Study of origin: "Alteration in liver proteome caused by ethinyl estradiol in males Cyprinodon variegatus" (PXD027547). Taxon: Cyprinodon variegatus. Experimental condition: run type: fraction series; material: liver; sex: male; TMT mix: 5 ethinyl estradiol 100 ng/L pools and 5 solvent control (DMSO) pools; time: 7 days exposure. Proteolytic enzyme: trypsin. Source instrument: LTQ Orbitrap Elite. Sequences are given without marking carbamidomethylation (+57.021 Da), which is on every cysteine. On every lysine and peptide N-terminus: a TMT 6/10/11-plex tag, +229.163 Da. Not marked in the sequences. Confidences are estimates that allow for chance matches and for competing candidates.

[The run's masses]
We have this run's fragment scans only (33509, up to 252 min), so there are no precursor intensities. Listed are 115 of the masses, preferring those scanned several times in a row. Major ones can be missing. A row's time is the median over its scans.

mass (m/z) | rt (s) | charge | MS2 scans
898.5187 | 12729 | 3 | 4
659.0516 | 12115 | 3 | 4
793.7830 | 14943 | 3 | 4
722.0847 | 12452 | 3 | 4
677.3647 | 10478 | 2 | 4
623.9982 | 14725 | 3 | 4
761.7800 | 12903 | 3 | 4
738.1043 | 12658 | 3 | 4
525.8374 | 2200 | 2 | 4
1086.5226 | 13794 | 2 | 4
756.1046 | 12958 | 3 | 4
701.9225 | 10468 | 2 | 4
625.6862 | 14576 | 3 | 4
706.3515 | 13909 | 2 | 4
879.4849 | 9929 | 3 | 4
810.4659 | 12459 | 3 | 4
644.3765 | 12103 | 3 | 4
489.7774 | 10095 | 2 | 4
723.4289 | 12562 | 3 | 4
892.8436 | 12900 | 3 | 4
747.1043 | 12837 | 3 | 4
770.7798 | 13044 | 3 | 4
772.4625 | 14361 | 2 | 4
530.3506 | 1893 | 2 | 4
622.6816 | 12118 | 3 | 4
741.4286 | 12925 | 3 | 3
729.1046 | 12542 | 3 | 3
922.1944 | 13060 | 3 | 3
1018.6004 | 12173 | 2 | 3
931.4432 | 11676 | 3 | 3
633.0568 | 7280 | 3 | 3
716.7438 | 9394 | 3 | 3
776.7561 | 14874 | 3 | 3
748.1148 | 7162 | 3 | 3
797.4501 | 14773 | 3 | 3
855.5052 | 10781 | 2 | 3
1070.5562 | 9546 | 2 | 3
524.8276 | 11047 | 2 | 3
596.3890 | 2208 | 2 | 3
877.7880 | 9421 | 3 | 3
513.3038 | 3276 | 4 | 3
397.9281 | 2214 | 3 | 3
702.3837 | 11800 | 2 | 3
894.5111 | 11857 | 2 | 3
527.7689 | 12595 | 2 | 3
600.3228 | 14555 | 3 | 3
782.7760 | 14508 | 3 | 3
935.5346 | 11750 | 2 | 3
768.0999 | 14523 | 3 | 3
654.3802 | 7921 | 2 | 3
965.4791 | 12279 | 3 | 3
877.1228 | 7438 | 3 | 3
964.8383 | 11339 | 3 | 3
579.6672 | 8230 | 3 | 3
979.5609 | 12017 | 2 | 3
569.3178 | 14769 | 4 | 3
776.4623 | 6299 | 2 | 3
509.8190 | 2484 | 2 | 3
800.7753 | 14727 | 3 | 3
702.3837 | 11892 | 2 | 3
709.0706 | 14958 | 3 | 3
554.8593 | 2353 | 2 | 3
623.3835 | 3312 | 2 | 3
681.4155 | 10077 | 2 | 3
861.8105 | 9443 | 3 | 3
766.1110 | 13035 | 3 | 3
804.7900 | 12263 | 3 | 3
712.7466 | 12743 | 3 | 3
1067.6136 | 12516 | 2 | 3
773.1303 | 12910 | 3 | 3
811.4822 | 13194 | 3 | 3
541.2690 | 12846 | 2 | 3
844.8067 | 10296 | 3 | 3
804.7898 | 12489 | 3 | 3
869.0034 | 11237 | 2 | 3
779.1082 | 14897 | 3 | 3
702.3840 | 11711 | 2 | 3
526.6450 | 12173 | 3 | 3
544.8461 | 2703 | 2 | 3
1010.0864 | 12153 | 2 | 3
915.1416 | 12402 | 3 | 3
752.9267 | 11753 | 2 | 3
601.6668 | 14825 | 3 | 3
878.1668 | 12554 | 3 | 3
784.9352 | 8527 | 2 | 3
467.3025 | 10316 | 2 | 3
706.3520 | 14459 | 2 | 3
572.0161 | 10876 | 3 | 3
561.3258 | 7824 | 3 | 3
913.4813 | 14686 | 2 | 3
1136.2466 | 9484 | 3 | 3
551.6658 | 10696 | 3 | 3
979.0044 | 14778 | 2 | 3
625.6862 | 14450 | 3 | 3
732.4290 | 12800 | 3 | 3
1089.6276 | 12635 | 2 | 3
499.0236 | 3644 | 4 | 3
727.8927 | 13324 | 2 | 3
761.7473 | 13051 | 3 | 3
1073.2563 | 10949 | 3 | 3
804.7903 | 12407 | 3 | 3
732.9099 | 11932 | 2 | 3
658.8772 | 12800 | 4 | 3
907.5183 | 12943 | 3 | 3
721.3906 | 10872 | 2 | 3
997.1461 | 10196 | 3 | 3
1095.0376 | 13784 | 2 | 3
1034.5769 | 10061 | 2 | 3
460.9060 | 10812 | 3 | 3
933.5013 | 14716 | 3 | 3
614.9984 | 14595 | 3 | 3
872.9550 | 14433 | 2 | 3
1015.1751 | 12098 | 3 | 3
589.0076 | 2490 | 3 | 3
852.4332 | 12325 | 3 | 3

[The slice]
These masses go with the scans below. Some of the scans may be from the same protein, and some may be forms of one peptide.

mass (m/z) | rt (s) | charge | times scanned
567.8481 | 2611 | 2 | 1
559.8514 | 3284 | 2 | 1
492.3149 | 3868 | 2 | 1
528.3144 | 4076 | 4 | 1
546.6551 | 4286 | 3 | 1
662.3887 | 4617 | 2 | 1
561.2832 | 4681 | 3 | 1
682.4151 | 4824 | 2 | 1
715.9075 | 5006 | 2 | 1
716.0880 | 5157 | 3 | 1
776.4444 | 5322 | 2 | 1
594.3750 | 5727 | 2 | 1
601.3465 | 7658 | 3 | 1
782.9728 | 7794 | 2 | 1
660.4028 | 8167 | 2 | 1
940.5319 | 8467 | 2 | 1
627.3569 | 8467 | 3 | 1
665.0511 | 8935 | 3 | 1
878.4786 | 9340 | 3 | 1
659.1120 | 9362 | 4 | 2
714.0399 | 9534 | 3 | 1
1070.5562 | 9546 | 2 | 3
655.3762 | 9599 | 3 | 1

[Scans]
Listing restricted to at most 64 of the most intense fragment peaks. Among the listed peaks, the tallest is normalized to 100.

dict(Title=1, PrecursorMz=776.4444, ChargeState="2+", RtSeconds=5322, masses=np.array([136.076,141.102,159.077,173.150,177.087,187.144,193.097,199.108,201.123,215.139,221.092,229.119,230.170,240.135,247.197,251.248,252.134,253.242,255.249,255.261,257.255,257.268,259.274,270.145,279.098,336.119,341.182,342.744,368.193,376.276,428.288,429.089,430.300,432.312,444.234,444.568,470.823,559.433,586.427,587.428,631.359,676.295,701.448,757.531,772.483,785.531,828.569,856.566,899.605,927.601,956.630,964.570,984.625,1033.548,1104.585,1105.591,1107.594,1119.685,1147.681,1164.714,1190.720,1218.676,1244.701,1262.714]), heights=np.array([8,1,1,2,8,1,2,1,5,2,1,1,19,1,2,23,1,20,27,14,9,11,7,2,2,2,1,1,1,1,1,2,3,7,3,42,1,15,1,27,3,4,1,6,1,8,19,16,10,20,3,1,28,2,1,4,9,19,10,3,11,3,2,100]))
Peak assignments:
y2	177.09
b1	587.43
b3	785.53
b4	856.57
b5	927.60
b6	984.63
b7	1147.68
b8	1262.71
y2-H2O	159.08
b8-H2O	1244.70
a1	559.43
a3	757.53
a4	828.57
a5	899.61
a6	956.63
a7	1119.69
int(IT-CO)	187.14
int(GY-CO)	193.10
int(PT)	199.11
int(DI-CO)	201.12
int(IT)	215.14
int(GY)	221.09
int(DI)	229.12
int(PTA-H2O)	252.13
int(PTA)	270.15
int(YD)	279.10
int(GYD)	336.12
int(PTAA)	341.18
Imm-Y	136.08
whole tag	230.17
Suggested sequence: KPTAAGYDITG [high]
Protein: Claudin 2 (A0A3Q2FED5)

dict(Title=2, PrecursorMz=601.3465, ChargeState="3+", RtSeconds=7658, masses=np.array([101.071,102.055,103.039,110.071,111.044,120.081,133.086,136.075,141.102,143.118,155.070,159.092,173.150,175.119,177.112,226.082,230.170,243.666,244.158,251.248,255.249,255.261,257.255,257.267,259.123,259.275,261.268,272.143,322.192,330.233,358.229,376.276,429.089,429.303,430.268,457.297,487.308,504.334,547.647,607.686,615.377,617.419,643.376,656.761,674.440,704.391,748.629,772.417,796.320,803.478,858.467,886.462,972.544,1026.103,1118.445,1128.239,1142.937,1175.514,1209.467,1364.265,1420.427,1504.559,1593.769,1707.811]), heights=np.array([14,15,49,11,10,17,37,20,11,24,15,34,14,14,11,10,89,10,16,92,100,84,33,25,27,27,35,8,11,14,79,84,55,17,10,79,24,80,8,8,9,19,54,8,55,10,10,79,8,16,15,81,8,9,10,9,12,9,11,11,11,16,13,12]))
Peak assignments:
y1	376.28
y2	504.33
y3	617.42
y4	674.44
y5	803.48
b1	358.23
b2	457.30
b3	643.38
b4	772.42
b5	886.46
y2-NH3	487.31
y2-NH3²⁺	244.16
a1	330.23
a2	429.30
a3	615.38
a5	858.47
Imm-Q	101.07
Imm-E	102.06
Imm-W	159.09
whole tag	230.17
Suggested sequence: QVWENLEGIQK [high]
Protein: Pre-B-cell leukemia homeobox interacting protein 1a (A0A3Q2G0D5)

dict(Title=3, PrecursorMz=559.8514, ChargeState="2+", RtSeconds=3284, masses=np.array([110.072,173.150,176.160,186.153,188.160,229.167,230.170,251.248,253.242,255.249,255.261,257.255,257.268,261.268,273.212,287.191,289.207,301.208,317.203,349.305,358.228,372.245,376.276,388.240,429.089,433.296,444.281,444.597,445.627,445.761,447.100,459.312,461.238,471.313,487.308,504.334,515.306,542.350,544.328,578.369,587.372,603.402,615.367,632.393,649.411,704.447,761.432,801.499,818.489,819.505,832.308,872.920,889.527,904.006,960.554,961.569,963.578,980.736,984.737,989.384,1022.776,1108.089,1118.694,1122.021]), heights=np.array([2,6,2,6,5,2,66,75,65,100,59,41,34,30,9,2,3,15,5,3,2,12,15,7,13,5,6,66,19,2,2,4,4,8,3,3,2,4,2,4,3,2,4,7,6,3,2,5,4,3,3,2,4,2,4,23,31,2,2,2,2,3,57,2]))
Peak assignments:
y1	376.28
y2	433.30
y3	504.33
y5	632.39
y7	818.49
b1	301.21
b2	388.24
b3	487.31
b4	544.33
b5	615.37
a1	273.21
a3	459.31
a5	587.37
precursor	1118.69
whole tag	230.17
Suggested sequence: ASVGAAGK [fairly high]
Protein: 40S ribosomal protein S24 (A0A3Q2D381)
Looks chimeric with: AAVATTK, charge 2, m/z 560.36; its peaks: b2 372.25, b3 471.31, b4 542.35, y3 578.37, y4 649.41

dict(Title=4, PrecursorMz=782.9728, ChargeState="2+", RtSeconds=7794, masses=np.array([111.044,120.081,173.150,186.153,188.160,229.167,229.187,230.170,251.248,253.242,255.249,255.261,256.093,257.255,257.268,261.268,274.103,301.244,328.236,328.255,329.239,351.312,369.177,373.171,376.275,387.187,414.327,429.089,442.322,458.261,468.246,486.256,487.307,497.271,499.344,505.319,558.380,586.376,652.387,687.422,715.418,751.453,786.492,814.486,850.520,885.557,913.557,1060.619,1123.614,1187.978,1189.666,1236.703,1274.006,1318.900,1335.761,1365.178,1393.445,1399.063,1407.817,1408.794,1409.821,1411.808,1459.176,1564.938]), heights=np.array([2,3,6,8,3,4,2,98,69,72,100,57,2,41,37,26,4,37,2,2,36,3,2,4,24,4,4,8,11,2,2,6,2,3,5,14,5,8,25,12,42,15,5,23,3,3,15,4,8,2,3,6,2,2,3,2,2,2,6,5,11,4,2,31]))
Peak assignments:
y1	376.28
y2	505.32
y3	652.39
y4	751.45
y5	850.52
y8	1123.61
y9	1236.70
b1	329.24
b2	442.32
b3	499.34
b4	586.38
b5	715.42
b6	814.49
b7	913.56
b8	1060.62
b9	1189.67
y2-H2O	487.31
a1	301.24
a2	414.33
a4	558.38
a5	687.42
a6	786.49
a7	885.56
precursor	1564.94
int(GSE-H2O)	256.09
int(GSE)	274.10
int(GSEV)	373.17
int(LGSE)	387.19
Imm-F	120.08
whole tag	230.17
Suggested sequence: VLGSEVVFEK [high]
Protein: Signal recognition particle subunit SRP72 (A0A3Q2G8N8)

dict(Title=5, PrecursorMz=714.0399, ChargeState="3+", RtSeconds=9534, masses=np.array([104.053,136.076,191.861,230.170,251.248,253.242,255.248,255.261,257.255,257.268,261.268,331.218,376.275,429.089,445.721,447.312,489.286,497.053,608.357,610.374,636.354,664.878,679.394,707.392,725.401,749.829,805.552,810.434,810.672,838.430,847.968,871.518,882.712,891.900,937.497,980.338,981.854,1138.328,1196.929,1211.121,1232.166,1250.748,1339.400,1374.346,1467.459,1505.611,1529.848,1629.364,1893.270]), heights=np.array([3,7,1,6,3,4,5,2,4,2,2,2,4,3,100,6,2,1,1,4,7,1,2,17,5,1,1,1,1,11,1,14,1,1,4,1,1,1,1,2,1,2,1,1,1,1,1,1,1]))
Peak assignments:
y1	376.28
y2	447.31
y3	610.37
y4	725.40
b1	331.22
b3	489.29
b4	636.35
b5	707.39
b6	838.43
b7	937.50
a4	608.36
a5	679.39
a6	810.43
Imm-M	104.05
Imm-Y	136.08
whole tag	230.17
Suggested sequence: TTGFAMVYDSLDYAK [high]
Protein: 40S ribosomal protein S24 (A0A3Q2D381)

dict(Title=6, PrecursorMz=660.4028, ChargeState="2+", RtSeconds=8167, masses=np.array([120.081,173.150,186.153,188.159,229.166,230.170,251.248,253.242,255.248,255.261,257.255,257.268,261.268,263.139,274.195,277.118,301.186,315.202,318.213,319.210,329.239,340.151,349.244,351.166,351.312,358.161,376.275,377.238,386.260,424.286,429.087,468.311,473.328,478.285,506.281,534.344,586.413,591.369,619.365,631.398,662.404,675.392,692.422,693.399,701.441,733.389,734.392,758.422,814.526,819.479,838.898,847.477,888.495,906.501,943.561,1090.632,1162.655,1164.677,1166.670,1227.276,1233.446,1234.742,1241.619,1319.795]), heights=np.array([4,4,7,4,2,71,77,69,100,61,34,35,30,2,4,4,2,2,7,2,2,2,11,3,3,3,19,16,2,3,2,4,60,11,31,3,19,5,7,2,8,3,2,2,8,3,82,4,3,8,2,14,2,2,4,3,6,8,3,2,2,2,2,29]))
Peak assignments:
y1	376.28
y2	473.33
y3	586.41
y4	701.44
y5	814.53
y6	943.56
b1	377.24
b2	506.28
b3	619.37
b4	734.39
b5	847.48
a1	349.24
a2	478.29
a3	591.37
a5	819.48
precursor	1319.80
int(EID-H2O)	340.15
int(EID)	358.16
Imm-F	120.08
whole tag	230.17
Suggested sequence: FEIDLPK [high]
Protein: Copper transport protein ATOX1 (A0A3Q2GCZ8)

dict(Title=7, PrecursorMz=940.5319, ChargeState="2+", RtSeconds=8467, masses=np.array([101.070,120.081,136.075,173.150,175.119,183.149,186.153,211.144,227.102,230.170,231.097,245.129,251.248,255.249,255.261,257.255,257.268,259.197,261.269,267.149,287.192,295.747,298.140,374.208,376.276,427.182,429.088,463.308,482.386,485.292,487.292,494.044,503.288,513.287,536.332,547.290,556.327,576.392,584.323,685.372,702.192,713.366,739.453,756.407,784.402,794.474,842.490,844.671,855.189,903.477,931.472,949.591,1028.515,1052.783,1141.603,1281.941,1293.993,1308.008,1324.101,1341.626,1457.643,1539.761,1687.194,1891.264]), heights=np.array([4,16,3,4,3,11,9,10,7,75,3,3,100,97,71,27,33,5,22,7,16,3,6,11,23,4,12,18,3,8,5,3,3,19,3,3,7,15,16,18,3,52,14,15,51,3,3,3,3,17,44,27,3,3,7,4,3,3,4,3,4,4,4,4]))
Peak assignments:
y1	376.28
y2	463.31
y3	576.39
y4	739.45
y6	949.59
b1	287.19
b3	513.29
b4	584.32
b5	713.37
b6	784.40
b7	931.47
b8	1028.52
b9	1141.60
a1	259.20
a3	485.29
a4	556.33
a5	685.37
a6	756.41
a7	903.48
int(PEA)	298.14
int(PIY)	374.21
int(PEAE)	427.18
int(PIYL)	487.29
Imm-F	120.08
Imm-Y	136.08
whole tag	230.17
Suggested sequence: GPEAEAFPIYLSK [high]
Protein: Glucosamine (N-acetyl)-6-sulfatase (Sanfilippo disease IIID), b (A0A3Q2DRH2)

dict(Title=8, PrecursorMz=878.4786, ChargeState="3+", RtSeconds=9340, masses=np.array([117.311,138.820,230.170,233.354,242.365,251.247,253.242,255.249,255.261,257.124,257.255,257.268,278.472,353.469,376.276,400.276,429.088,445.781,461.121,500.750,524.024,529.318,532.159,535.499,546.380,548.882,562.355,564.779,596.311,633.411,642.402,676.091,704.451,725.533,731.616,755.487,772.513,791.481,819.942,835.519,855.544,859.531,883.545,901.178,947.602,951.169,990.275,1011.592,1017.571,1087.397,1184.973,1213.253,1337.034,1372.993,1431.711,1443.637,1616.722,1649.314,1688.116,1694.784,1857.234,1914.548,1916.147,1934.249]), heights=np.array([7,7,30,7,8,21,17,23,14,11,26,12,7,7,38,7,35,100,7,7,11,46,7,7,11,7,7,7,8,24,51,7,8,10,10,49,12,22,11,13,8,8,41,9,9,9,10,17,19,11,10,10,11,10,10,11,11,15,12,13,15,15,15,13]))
Peak assignments:
y1	376.28
y3	546.38
y4	633.41
y5	704.45
y6	791.48
y8	1017.57
b2	400.28
b3	529.32
b4	642.40
b5	755.49
b6	883.55
b7	1011.59
a6	855.54
whole tag	230.17
Suggested sequence: AVELLQQFSEQNPESASGIK [high]
Protein: Signal recognition particle subunit SRP72 (A0A3Q2G8N8)

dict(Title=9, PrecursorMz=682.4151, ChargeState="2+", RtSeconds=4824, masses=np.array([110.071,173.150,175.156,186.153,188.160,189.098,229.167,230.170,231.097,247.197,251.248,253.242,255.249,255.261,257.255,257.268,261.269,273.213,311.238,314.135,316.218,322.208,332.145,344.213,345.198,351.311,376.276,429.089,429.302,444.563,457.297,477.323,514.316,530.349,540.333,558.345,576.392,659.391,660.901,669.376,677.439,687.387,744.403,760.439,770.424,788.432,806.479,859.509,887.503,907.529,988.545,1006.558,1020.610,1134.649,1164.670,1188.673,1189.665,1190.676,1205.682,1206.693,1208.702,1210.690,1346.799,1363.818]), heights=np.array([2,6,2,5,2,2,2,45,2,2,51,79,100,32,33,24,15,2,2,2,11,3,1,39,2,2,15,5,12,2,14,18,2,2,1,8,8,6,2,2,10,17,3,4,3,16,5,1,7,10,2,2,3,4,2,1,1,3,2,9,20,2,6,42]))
Peak assignments:
y1	376.28
y2	477.32
y3	576.39
y4	677.44
y5	806.48
y6	907.53
y7	1020.61
b1	344.21
b2	457.30
b3	558.35
b4	687.39
b5	788.43
b6	887.50
b7	988.55
b3-H2O	540.33
b4-H2O	669.38
b5-H2O	770.42
a1	316.22
a2	429.30
a3	530.35
a4	659.39
a5	760.44
a6	859.51
precursor	1363.82
int(TET-H2O)	314.14
int(TET)	332.15
whole tag	230.17
Suggested sequence: NITETVTK [high]
Protein: Receptor expression-enhancing protein (A0A3Q2EC91)

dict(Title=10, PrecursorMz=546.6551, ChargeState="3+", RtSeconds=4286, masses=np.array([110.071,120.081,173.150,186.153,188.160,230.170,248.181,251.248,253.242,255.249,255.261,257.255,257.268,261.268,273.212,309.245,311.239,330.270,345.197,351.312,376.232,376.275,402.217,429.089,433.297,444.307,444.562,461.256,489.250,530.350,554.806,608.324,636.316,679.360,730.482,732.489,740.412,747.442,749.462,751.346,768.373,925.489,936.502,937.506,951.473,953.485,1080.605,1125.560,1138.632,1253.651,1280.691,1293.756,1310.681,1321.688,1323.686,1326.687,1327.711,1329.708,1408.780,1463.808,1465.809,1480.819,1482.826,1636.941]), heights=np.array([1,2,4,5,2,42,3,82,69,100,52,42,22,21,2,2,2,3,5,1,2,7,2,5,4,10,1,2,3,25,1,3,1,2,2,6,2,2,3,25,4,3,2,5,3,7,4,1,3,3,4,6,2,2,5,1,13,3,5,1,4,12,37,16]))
Peak assignments:
y1	376.28
y2	433.30
y3	530.35
y4²⁺	444.31
y8	1293.76
b1	345.20
b2	402.22
b3	489.25
b4	636.32
b5	751.35
b6²⁺	554.81
a3	461.26
a4	608.32
Imm-F	120.08
whole tag	230.17
Suggested sequence: DGSFDKPGK [fairly high]
Protein: Glucosamine (N-acetyl)-6-sulfatase (Sanfilippo disease IIID), b (A0A3Q2DRH2)

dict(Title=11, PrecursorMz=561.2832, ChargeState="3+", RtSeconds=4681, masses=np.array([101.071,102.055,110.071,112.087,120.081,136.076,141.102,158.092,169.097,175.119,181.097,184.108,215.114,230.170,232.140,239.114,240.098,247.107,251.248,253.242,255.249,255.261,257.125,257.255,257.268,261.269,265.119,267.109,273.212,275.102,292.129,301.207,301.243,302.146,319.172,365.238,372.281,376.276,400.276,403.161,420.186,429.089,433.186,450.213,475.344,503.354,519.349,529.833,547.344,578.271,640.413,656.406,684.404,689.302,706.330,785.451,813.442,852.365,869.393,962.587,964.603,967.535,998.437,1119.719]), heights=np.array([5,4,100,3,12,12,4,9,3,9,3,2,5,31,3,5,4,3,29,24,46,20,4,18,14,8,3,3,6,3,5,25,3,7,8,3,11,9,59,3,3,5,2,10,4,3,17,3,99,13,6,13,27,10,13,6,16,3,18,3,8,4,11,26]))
Peak assignments:
y1	175.12
y2	232.14
y3	319.17
y4	450.21
y5	578.27
y6	706.33
y7	869.39
y8	998.44
b1	301.21
b2	400.28
b3	547.34
b4	684.40
b5	813.44
y1-NH3	158.09
y2-NH3	215.11
y3-NH3	302.15
y4-NH3	433.19
y6-NH3	689.30
y7-NH3	852.37
a1	273.21
a2	372.28
a3	519.35
a4	656.41
a5	785.45
int(HE-CO)	239.11
int(QQ)	257.13
int(HE)	267.11
int(YQ)	292.13
int(YQQ)	420.19
Imm-Q	101.07
Imm-E	102.06
Imm-H	110.07
Imm-R-NH3	112.09
Imm-F	120.08
Imm-Y	136.08
whole tag	230.17
Suggested sequence: AVFHEYQQMSGR [high]
Protein: Annexin (A0A3Q2DJ31)

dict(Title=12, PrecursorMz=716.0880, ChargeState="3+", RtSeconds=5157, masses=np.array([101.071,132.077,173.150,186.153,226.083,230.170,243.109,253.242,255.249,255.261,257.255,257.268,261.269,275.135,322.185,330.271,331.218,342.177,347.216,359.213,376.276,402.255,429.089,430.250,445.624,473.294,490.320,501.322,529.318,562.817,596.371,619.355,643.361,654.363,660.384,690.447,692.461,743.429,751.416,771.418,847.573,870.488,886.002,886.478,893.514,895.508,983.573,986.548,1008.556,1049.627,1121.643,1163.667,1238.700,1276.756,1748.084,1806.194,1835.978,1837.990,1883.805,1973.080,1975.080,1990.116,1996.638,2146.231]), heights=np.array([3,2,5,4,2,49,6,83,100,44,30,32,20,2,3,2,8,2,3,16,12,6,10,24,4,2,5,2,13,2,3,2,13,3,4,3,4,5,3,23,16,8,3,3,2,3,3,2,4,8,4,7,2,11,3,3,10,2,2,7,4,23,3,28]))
Peak assignments:
y1	376.28
y2	490.32
y3	847.57
y5	1049.63
y6	1163.67
y7	1276.76
b1	359.21
b2	430.25
b3	529.32
b4	643.36
b5	771.42
b6	870.49
b7	983.57
y2-NH3	473.29
a1	331.22
a2	402.26
a3	501.32
a5	743.43
precursor	2146.23
int(VNQ)	342.18
Imm-Q	101.07
whole tag	230.17
Suggested sequence: EAVNQVLNSDKNK [high]
Protein: Receptor expression-enhancing protein (A0A3Q2EC91)

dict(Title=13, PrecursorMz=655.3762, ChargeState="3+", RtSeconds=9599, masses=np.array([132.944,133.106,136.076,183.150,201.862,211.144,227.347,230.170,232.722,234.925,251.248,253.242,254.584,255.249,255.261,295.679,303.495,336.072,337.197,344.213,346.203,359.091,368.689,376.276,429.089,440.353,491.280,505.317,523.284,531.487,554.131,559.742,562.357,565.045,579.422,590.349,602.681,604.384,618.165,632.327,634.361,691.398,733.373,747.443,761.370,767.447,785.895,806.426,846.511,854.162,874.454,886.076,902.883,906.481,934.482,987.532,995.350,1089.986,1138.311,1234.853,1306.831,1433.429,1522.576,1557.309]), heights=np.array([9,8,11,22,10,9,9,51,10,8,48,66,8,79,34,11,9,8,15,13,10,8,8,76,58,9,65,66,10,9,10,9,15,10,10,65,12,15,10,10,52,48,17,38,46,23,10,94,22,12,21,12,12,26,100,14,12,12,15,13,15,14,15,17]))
Peak assignments:
y1	376.28
y2	505.32
y3	634.36
y4	747.44
y5	846.51
b1	344.21
b2	491.28
b3	590.35
b4	691.40
b5	806.43
b6	934.48
a3	562.36
whole tag	230.17
Suggested sequence: NFVTDQLAVLEEK [high]
Protein: Receptor expression-enhancing protein (A0A3Q2EC91)

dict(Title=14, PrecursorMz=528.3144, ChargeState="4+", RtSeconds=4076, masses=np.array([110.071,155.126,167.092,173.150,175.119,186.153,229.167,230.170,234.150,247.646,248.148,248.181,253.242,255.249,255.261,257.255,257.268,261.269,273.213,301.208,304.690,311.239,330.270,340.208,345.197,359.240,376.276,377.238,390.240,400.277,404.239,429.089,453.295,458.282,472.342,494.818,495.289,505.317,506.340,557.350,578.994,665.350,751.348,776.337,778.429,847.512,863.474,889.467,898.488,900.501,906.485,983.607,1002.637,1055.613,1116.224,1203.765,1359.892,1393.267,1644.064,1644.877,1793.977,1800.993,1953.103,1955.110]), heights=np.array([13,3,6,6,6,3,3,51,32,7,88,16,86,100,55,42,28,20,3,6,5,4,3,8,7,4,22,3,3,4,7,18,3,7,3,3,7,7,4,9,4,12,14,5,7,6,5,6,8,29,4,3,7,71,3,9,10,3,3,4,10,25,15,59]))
Relative to scan 10, this peptide measures about 472.29 Da heavier. Recurring here: scan 10's b1, b5 and y1. Shifted by that mass: that scan's y3 to 1002.64 (y5 here).
Peak assignments:
y1	376.28
y4²⁺	453.30
y5	1002.64
y6	1359.89
b1	345.20
b5	751.35
b10³⁺	578.99
precursor²⁺	1055.61
whole tag	230.17
Suggested sequence: DGSFDKPGKDK [medium]
Protein: Glucosamine (N-acetyl)-6-sulfatase (Sanfilippo disease IIID), b (A0A3Q2DRH2), if the peptide is right

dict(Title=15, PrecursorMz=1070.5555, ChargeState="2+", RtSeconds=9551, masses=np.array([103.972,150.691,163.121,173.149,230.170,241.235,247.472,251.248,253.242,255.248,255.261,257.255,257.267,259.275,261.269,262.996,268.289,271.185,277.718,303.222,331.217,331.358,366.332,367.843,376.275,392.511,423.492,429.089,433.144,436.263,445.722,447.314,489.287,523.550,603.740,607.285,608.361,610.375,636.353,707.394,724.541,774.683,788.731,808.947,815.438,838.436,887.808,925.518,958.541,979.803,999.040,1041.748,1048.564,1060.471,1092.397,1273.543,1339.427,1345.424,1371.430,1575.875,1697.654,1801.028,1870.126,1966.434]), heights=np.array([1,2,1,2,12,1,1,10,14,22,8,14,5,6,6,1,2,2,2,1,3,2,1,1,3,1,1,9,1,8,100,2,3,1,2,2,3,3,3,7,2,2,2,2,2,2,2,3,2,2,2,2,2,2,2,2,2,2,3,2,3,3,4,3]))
Same neutral mass as scan 5, in a different charge state and at about the same time. Shared peaks include scan 5's b1, b3, b4, b5, b6, y1, y2 and y3.
Peak assignments:
y1	376.28
y2	447.31
y3	610.38
y6	925.52
b1	331.22
b3	489.29
b4	636.35
b5	707.39
b6	838.44
a1	303.22
a4	608.36
whole tag	230.17
Suggested sequence: TTGFAMVYDSLDYAK [fairly high]
Protein: 40S ribosomal protein S24 (A0A3Q2D381)

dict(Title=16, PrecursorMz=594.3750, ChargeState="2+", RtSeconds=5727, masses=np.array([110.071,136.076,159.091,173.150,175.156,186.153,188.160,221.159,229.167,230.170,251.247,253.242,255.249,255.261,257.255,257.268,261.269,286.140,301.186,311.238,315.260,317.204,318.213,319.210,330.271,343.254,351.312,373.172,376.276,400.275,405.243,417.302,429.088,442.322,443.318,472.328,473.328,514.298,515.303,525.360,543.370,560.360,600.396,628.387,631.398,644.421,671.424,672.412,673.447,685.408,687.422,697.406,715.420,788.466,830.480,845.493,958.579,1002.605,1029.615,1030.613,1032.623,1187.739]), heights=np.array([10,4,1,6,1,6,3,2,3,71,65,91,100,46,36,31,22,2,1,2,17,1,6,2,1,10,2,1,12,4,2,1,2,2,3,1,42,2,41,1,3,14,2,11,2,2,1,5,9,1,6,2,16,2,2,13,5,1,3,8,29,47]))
Peak assignments:
y1	376.28
y2	473.33
y3	560.36
y4	673.45
y5	788.47
y6	845.49
b1	343.25
b2	400.28
b3	515.30
b4	628.39
b5	715.42
b5-H2O	697.41
a1	315.26
a4	600.40
a5	687.42
precursor	1187.74
int(GDL)	286.14
int(GDLS)	373.17
whole tag	230.17
Suggested sequence: IGDLSPK [fairly high]; else LGDISPK [very low]
The I/L forms fit the peaks equally well.
Protein: CRAL/TRIO N-terminal domain-containing protein (A0A3Q2DXS2)

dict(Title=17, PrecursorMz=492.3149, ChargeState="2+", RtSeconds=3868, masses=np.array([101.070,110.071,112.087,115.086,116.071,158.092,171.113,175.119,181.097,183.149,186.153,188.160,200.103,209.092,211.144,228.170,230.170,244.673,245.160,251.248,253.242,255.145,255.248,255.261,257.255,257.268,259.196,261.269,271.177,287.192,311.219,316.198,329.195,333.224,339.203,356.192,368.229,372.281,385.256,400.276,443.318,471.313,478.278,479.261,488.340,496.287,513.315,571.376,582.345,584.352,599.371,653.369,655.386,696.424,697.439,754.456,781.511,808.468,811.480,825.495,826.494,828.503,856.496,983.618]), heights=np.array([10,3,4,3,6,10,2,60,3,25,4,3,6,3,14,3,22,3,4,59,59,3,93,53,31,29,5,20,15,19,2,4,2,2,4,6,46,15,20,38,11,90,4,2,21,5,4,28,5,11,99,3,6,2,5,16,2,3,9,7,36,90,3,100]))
Peak assignments:
y1	175.12
y3	385.26
y4	513.32
y5	584.35
y6	697.44
b1	287.19
b2	400.28
b3	471.31
b4	599.37
b5	696.42
y1-NH3	158.09
y2-NH3	271.18
y3-NH3	368.23
y4-NH3	496.29
b4-NH3	582.35
a1	259.20
a2	372.28
a3	443.32
a4	571.38
precursor	983.62
int(QPI)	339.20
Imm-Q	101.07
Imm-R-NH3	112.09
whole tag	230.17
Suggested sequence: GLAQPIR [high]
Protein: glutathione transferase (A0A3Q2D4A8)

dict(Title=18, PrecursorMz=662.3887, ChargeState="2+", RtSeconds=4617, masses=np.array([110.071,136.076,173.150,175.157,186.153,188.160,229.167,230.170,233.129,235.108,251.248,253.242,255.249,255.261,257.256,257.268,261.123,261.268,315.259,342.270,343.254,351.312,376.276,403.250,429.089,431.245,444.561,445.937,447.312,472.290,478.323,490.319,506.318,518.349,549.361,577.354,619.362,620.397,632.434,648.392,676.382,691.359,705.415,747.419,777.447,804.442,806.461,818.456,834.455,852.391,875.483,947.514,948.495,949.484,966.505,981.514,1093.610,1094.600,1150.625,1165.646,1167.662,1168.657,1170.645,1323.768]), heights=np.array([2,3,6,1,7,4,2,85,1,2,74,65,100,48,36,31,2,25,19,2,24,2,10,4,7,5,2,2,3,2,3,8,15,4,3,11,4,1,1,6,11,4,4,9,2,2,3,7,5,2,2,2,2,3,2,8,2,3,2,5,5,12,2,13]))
Peak assignments:
y1	376.28
y2	490.32
y3	619.36
y4	676.38
y5	747.42
y6	818.46
y7	981.51
b1	343.25
b2	506.32
b3	577.35
b4	648.39
b5	705.42
b6	834.46
b7	948.50
a1	315.26
a2	478.32
a3	549.36
a4	620.40
a6	806.46
precursor	1323.77
Imm-Y	136.08
whole tag	230.17
Suggested sequence: LYAAGENK [high]
Protein: Annexin (A0A3Q2DJ31)
Looks chimeric with: GGSPYLAAK, charge 2, m/z 661.40; its peaks: b3 431.25, y2 447.31, y3 518.35, b5 691.36, b6 804.44, b7 875.48

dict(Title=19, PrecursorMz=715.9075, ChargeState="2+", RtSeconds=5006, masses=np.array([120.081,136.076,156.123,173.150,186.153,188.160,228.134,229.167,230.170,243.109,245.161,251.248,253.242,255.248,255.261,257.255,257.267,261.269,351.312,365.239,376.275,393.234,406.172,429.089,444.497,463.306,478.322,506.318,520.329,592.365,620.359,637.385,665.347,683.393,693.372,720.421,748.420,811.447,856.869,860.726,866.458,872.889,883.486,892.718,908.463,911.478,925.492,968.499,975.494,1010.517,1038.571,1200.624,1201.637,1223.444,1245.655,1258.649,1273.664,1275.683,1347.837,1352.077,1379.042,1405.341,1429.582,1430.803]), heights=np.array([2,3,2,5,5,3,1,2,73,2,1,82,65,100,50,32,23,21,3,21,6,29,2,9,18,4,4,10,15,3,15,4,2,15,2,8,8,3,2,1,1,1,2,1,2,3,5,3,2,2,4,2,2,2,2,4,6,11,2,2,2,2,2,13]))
Peak assignments:
y1	376.28
y2	463.31
y3	520.33
y4	683.39
y5	811.45
y6	925.49
y7	1038.57
b1	393.23
b2	506.32
b3	620.36
b4	748.42
b5	911.48
b6	968.50
y6-NH3	908.46
a1	365.24
a2	478.32
a3	592.37
a4	720.42
a5	883.49
precursor	1430.80
int(NQY)	406.17
Imm-Y	136.08
whole tag	230.17
Suggested sequence: YLNQYGSK [high]
Protein: Glucosamine (N-acetyl)-6-sulfatase (Sanfilippo disease IIID), b (A0A3Q2DRH2)

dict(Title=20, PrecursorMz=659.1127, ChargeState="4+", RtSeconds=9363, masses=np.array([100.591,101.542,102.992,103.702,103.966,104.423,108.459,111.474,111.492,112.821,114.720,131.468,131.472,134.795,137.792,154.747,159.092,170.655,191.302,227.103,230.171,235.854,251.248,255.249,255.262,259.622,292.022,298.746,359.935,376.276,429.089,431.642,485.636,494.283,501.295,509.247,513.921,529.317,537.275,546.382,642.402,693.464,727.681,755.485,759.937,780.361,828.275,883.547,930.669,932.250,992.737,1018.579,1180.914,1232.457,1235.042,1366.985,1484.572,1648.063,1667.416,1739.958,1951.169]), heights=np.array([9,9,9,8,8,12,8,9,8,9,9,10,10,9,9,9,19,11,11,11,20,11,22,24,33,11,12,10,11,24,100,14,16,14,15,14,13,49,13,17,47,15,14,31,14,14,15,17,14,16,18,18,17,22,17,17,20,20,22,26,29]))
The same neutral mass as scan 8, at another charge and at about the same time. The peaks in common include that scan's b3, b4, b5, b6, y1 and y3.
Peak assignments:
y1	376.28
y3	546.38
b3	529.32
b4	642.40
b5	755.49
b6	883.55
whole tag	230.17
Suggested sequence: AVELLQQFSEQNPESASGIK [fairly high]
Protein: Signal recognition particle subunit SRP72 (A0A3Q2G8N8)

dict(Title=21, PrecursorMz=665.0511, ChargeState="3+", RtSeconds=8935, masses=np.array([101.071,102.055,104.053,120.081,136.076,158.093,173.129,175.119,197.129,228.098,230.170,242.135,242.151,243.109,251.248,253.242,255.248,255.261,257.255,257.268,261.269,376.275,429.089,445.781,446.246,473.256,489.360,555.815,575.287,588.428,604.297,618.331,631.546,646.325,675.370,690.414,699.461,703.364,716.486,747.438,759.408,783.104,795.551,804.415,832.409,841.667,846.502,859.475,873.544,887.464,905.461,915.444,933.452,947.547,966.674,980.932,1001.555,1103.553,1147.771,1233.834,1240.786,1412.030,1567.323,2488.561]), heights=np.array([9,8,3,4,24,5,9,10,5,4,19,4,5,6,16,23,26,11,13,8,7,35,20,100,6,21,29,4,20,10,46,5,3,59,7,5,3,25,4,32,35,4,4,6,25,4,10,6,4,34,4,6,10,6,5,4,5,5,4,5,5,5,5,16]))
Peak assignments:
y1	376.28
y2	489.36
y3	588.43
y4	716.49
b2	446.25
b3	575.29
b4	646.33
b5	759.41
b6	887.46
y4-NH3	699.46
a4	618.33
a6	859.48
Imm-Q	101.07
Imm-E	102.06
Imm-Y	136.08
whole tag	230.17
Suggested sequence: TDEALQLYNQVIK [high]
Protein: Signal recognition particle subunit SRP72 (A0A3Q2G8N8)
Looks chimeric with: GGEMVETLTVGSTTLIR, charge 3, m/z 665.03; its peaks: y1 175.12, b3 473.26, b4 604.30, y6 690.41, b5 703.36, y7 747.44, b6 832.41, y8 846.50, b7 933.45, y9 947.55

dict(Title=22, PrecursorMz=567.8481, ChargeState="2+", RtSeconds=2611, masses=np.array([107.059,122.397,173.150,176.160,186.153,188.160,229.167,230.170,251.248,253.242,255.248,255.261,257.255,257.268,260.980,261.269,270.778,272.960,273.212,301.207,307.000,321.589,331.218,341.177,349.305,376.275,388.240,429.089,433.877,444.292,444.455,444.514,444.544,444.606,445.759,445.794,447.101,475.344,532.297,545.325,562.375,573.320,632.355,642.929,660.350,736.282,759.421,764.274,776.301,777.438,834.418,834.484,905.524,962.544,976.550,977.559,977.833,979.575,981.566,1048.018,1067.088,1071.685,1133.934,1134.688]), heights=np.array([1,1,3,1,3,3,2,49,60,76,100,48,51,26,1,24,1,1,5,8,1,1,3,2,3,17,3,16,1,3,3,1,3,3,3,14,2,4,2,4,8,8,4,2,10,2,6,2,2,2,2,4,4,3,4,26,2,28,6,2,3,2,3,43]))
Peak assignments:
y1	376.28
y2	475.34
y3	562.38
y6	834.48
b1	301.21
b2	388.24
b4	573.32
b5	660.35
b6	759.42
a1	273.21
a4	545.33
a5	632.36
precursor	1134.69
whole tag	230.17
Suggested sequence: ASGQSVK [fairly high]
Protein: CXADR Ig-like cell adhesion molecule (A0A3Q2DU57)

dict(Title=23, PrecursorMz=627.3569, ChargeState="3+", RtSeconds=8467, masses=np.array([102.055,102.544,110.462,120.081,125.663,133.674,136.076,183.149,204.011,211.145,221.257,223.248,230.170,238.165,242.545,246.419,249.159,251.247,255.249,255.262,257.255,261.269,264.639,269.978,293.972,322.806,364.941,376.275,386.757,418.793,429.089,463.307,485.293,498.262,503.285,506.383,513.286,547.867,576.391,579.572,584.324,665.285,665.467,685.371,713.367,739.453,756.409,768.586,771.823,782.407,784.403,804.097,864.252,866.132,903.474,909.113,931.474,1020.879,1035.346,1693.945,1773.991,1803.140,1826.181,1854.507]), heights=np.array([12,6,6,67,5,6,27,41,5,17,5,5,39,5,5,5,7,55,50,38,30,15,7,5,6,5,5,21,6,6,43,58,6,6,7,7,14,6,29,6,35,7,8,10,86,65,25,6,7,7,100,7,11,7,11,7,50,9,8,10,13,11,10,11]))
Same neutral mass as scan 7, at another charge and at about the same time. The peaks in common include scan 7's b4, b5, b6, b7, y1, y2, y3 and y4.
Peak assignments:
y1	376.28
y2	463.31
y3	576.39
y4	739.45
b3	513.29
b4	584.32
b5	713.37
b6	784.40
b7	931.47
a3	485.29
a5	685.37
a6	756.41
a7	903.47
int(PI-CO)	183.15
int(PI)	211.15
Imm-E	102.06
Imm-F	120.08
Imm-Y	136.08
whole tag	230.17
Suggested sequence: GPEAEAFPIYLSK [high]
Protein: Glucosamine (N-acetyl)-6-sulfatase (Sanfilippo disease IIID), b (A0A3Q2DRH2)

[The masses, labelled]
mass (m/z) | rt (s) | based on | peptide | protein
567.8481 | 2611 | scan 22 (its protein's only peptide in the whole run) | ASGQSVK | CXADR Ig-like cell adhesion molecule (A0A3Q2DU57) (rests on one peptide)
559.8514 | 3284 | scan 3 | ASVGAAGK | 40S ribosomal protein S24 (A0A3Q2D381)
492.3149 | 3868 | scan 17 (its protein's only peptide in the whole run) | GLAQPIR | glutathione transferase (A0A3Q2D4A8) (rests on one peptide)
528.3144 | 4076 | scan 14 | DGSFDKPGKDK (uncertain) | Glucosamine (N-acetyl)-6-sulfatase (Sanfilippo disease IIID), b (A0A3Q2DRH2), if the peptide is right
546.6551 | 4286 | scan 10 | DGSFDKPGK | Glucosamine (N-acetyl)-6-sulfatase (Sanfilippo disease IIID), b (A0A3Q2DRH2)
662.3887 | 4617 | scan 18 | LYAAGENK | Annexin (A0A3Q2DJ31)
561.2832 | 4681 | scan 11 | AVFHEYQQMSGR | Annexin (A0A3Q2DJ31)
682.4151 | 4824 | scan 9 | NITETVTK | Receptor expression-enhancing protein (A0A3Q2EC91)
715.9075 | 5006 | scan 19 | YLNQYGSK | Glucosamine (N-acetyl)-6-sulfatase (Sanfilippo disease IIID), b (A0A3Q2DRH2)
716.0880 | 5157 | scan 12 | EAVNQVLNSDKNK | Receptor expression-enhancing protein (A0A3Q2EC91)
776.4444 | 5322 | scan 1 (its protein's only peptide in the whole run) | KPTAAGYDITG | Claudin 2 (A0A3Q2FED5) (rests on one peptide)
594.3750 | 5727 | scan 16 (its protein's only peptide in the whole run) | IGDLSPK | CRAL/TRIO N-terminal domain-containing protein (A0A3Q2DXS2) (rests on one peptide)
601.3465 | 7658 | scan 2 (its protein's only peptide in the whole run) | QVWENLEGIQK | Pre-B-cell leukemia homeobox interacting protein 1a (A0A3Q2G0D5) (rests on one peptide)
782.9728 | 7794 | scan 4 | VLGSEVVFEK | Signal recognition particle subunit SRP72 (A0A3Q2G8N8)
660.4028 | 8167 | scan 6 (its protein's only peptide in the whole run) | FEIDLPK | Copper transport protein ATOX1 (A0A3Q2GCZ8) (rests on one peptide)
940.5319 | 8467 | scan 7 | GPEAEAFPIYLSK | Glucosamine (N-acetyl)-6-sulfatase (Sanfilippo disease IIID), b (A0A3Q2DRH2)
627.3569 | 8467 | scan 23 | GPEAEAFPIYLSK | Glucosamine (N-acetyl)-6-sulfatase (Sanfilippo disease IIID), b (A0A3Q2DRH2)
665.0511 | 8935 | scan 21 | TDEALQLYNQVIK | Signal recognition particle subunit SRP72 (A0A3Q2G8N8)
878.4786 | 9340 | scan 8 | AVELLQQFSEQNPESASGIK | Signal recognition particle subunit SRP72 (A0A3Q2G8N8)
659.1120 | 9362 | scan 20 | AVELLQQFSEQNPESASGIK | Signal recognition particle subunit SRP72 (A0A3Q2G8N8)
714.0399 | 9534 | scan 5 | TTGFAMVYDSLDYAK | 40S ribosomal protein S24 (A0A3Q2D381)
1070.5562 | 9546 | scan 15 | TTGFAMVYDSLDYAK | 40S ribosomal protein S24 (A0A3Q2D381)
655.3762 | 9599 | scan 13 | NFVTDQLAVLEEK | Receptor expression-enhancing protein (A0A3Q2EC91)

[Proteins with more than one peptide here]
- Scans 3, 5 and 15: 2 peptides of 40S ribosomal protein S24 (A0A3Q2D381). These scans cover residues 69-83 and 123-130 of its 132 residues.
- Scans 4, 8, 20 and 21: 3 peptides of Signal recognition particle subunit SRP72 (A0A3Q2G8N8). These scans cover residues 71-80, 238-250 and 353-372 of its 609 residues.
- Scans 7, 10, 19 and 23: 3 peptides of Glucosamine (N-acetyl)-6-sulfatase (Sanfilippo disease IIID), b (A0A3Q2DRH2). These scans cover residues 125-137, 148-155 and 254-262 of its 353 residues. Scan 14 may belong here too.
- Scans 9, 12 and 13: 3 peptides of Receptor expression-enhancing protein (A0A3Q2EC91). These scans cover residues 16-28 and 164-184 of its 184 residues.
- Scans 11 and 18: 2 peptides of Annexin (A0A3Q2DJ31). These scans cover residues 361-368 and 390-401 of its 502 residues.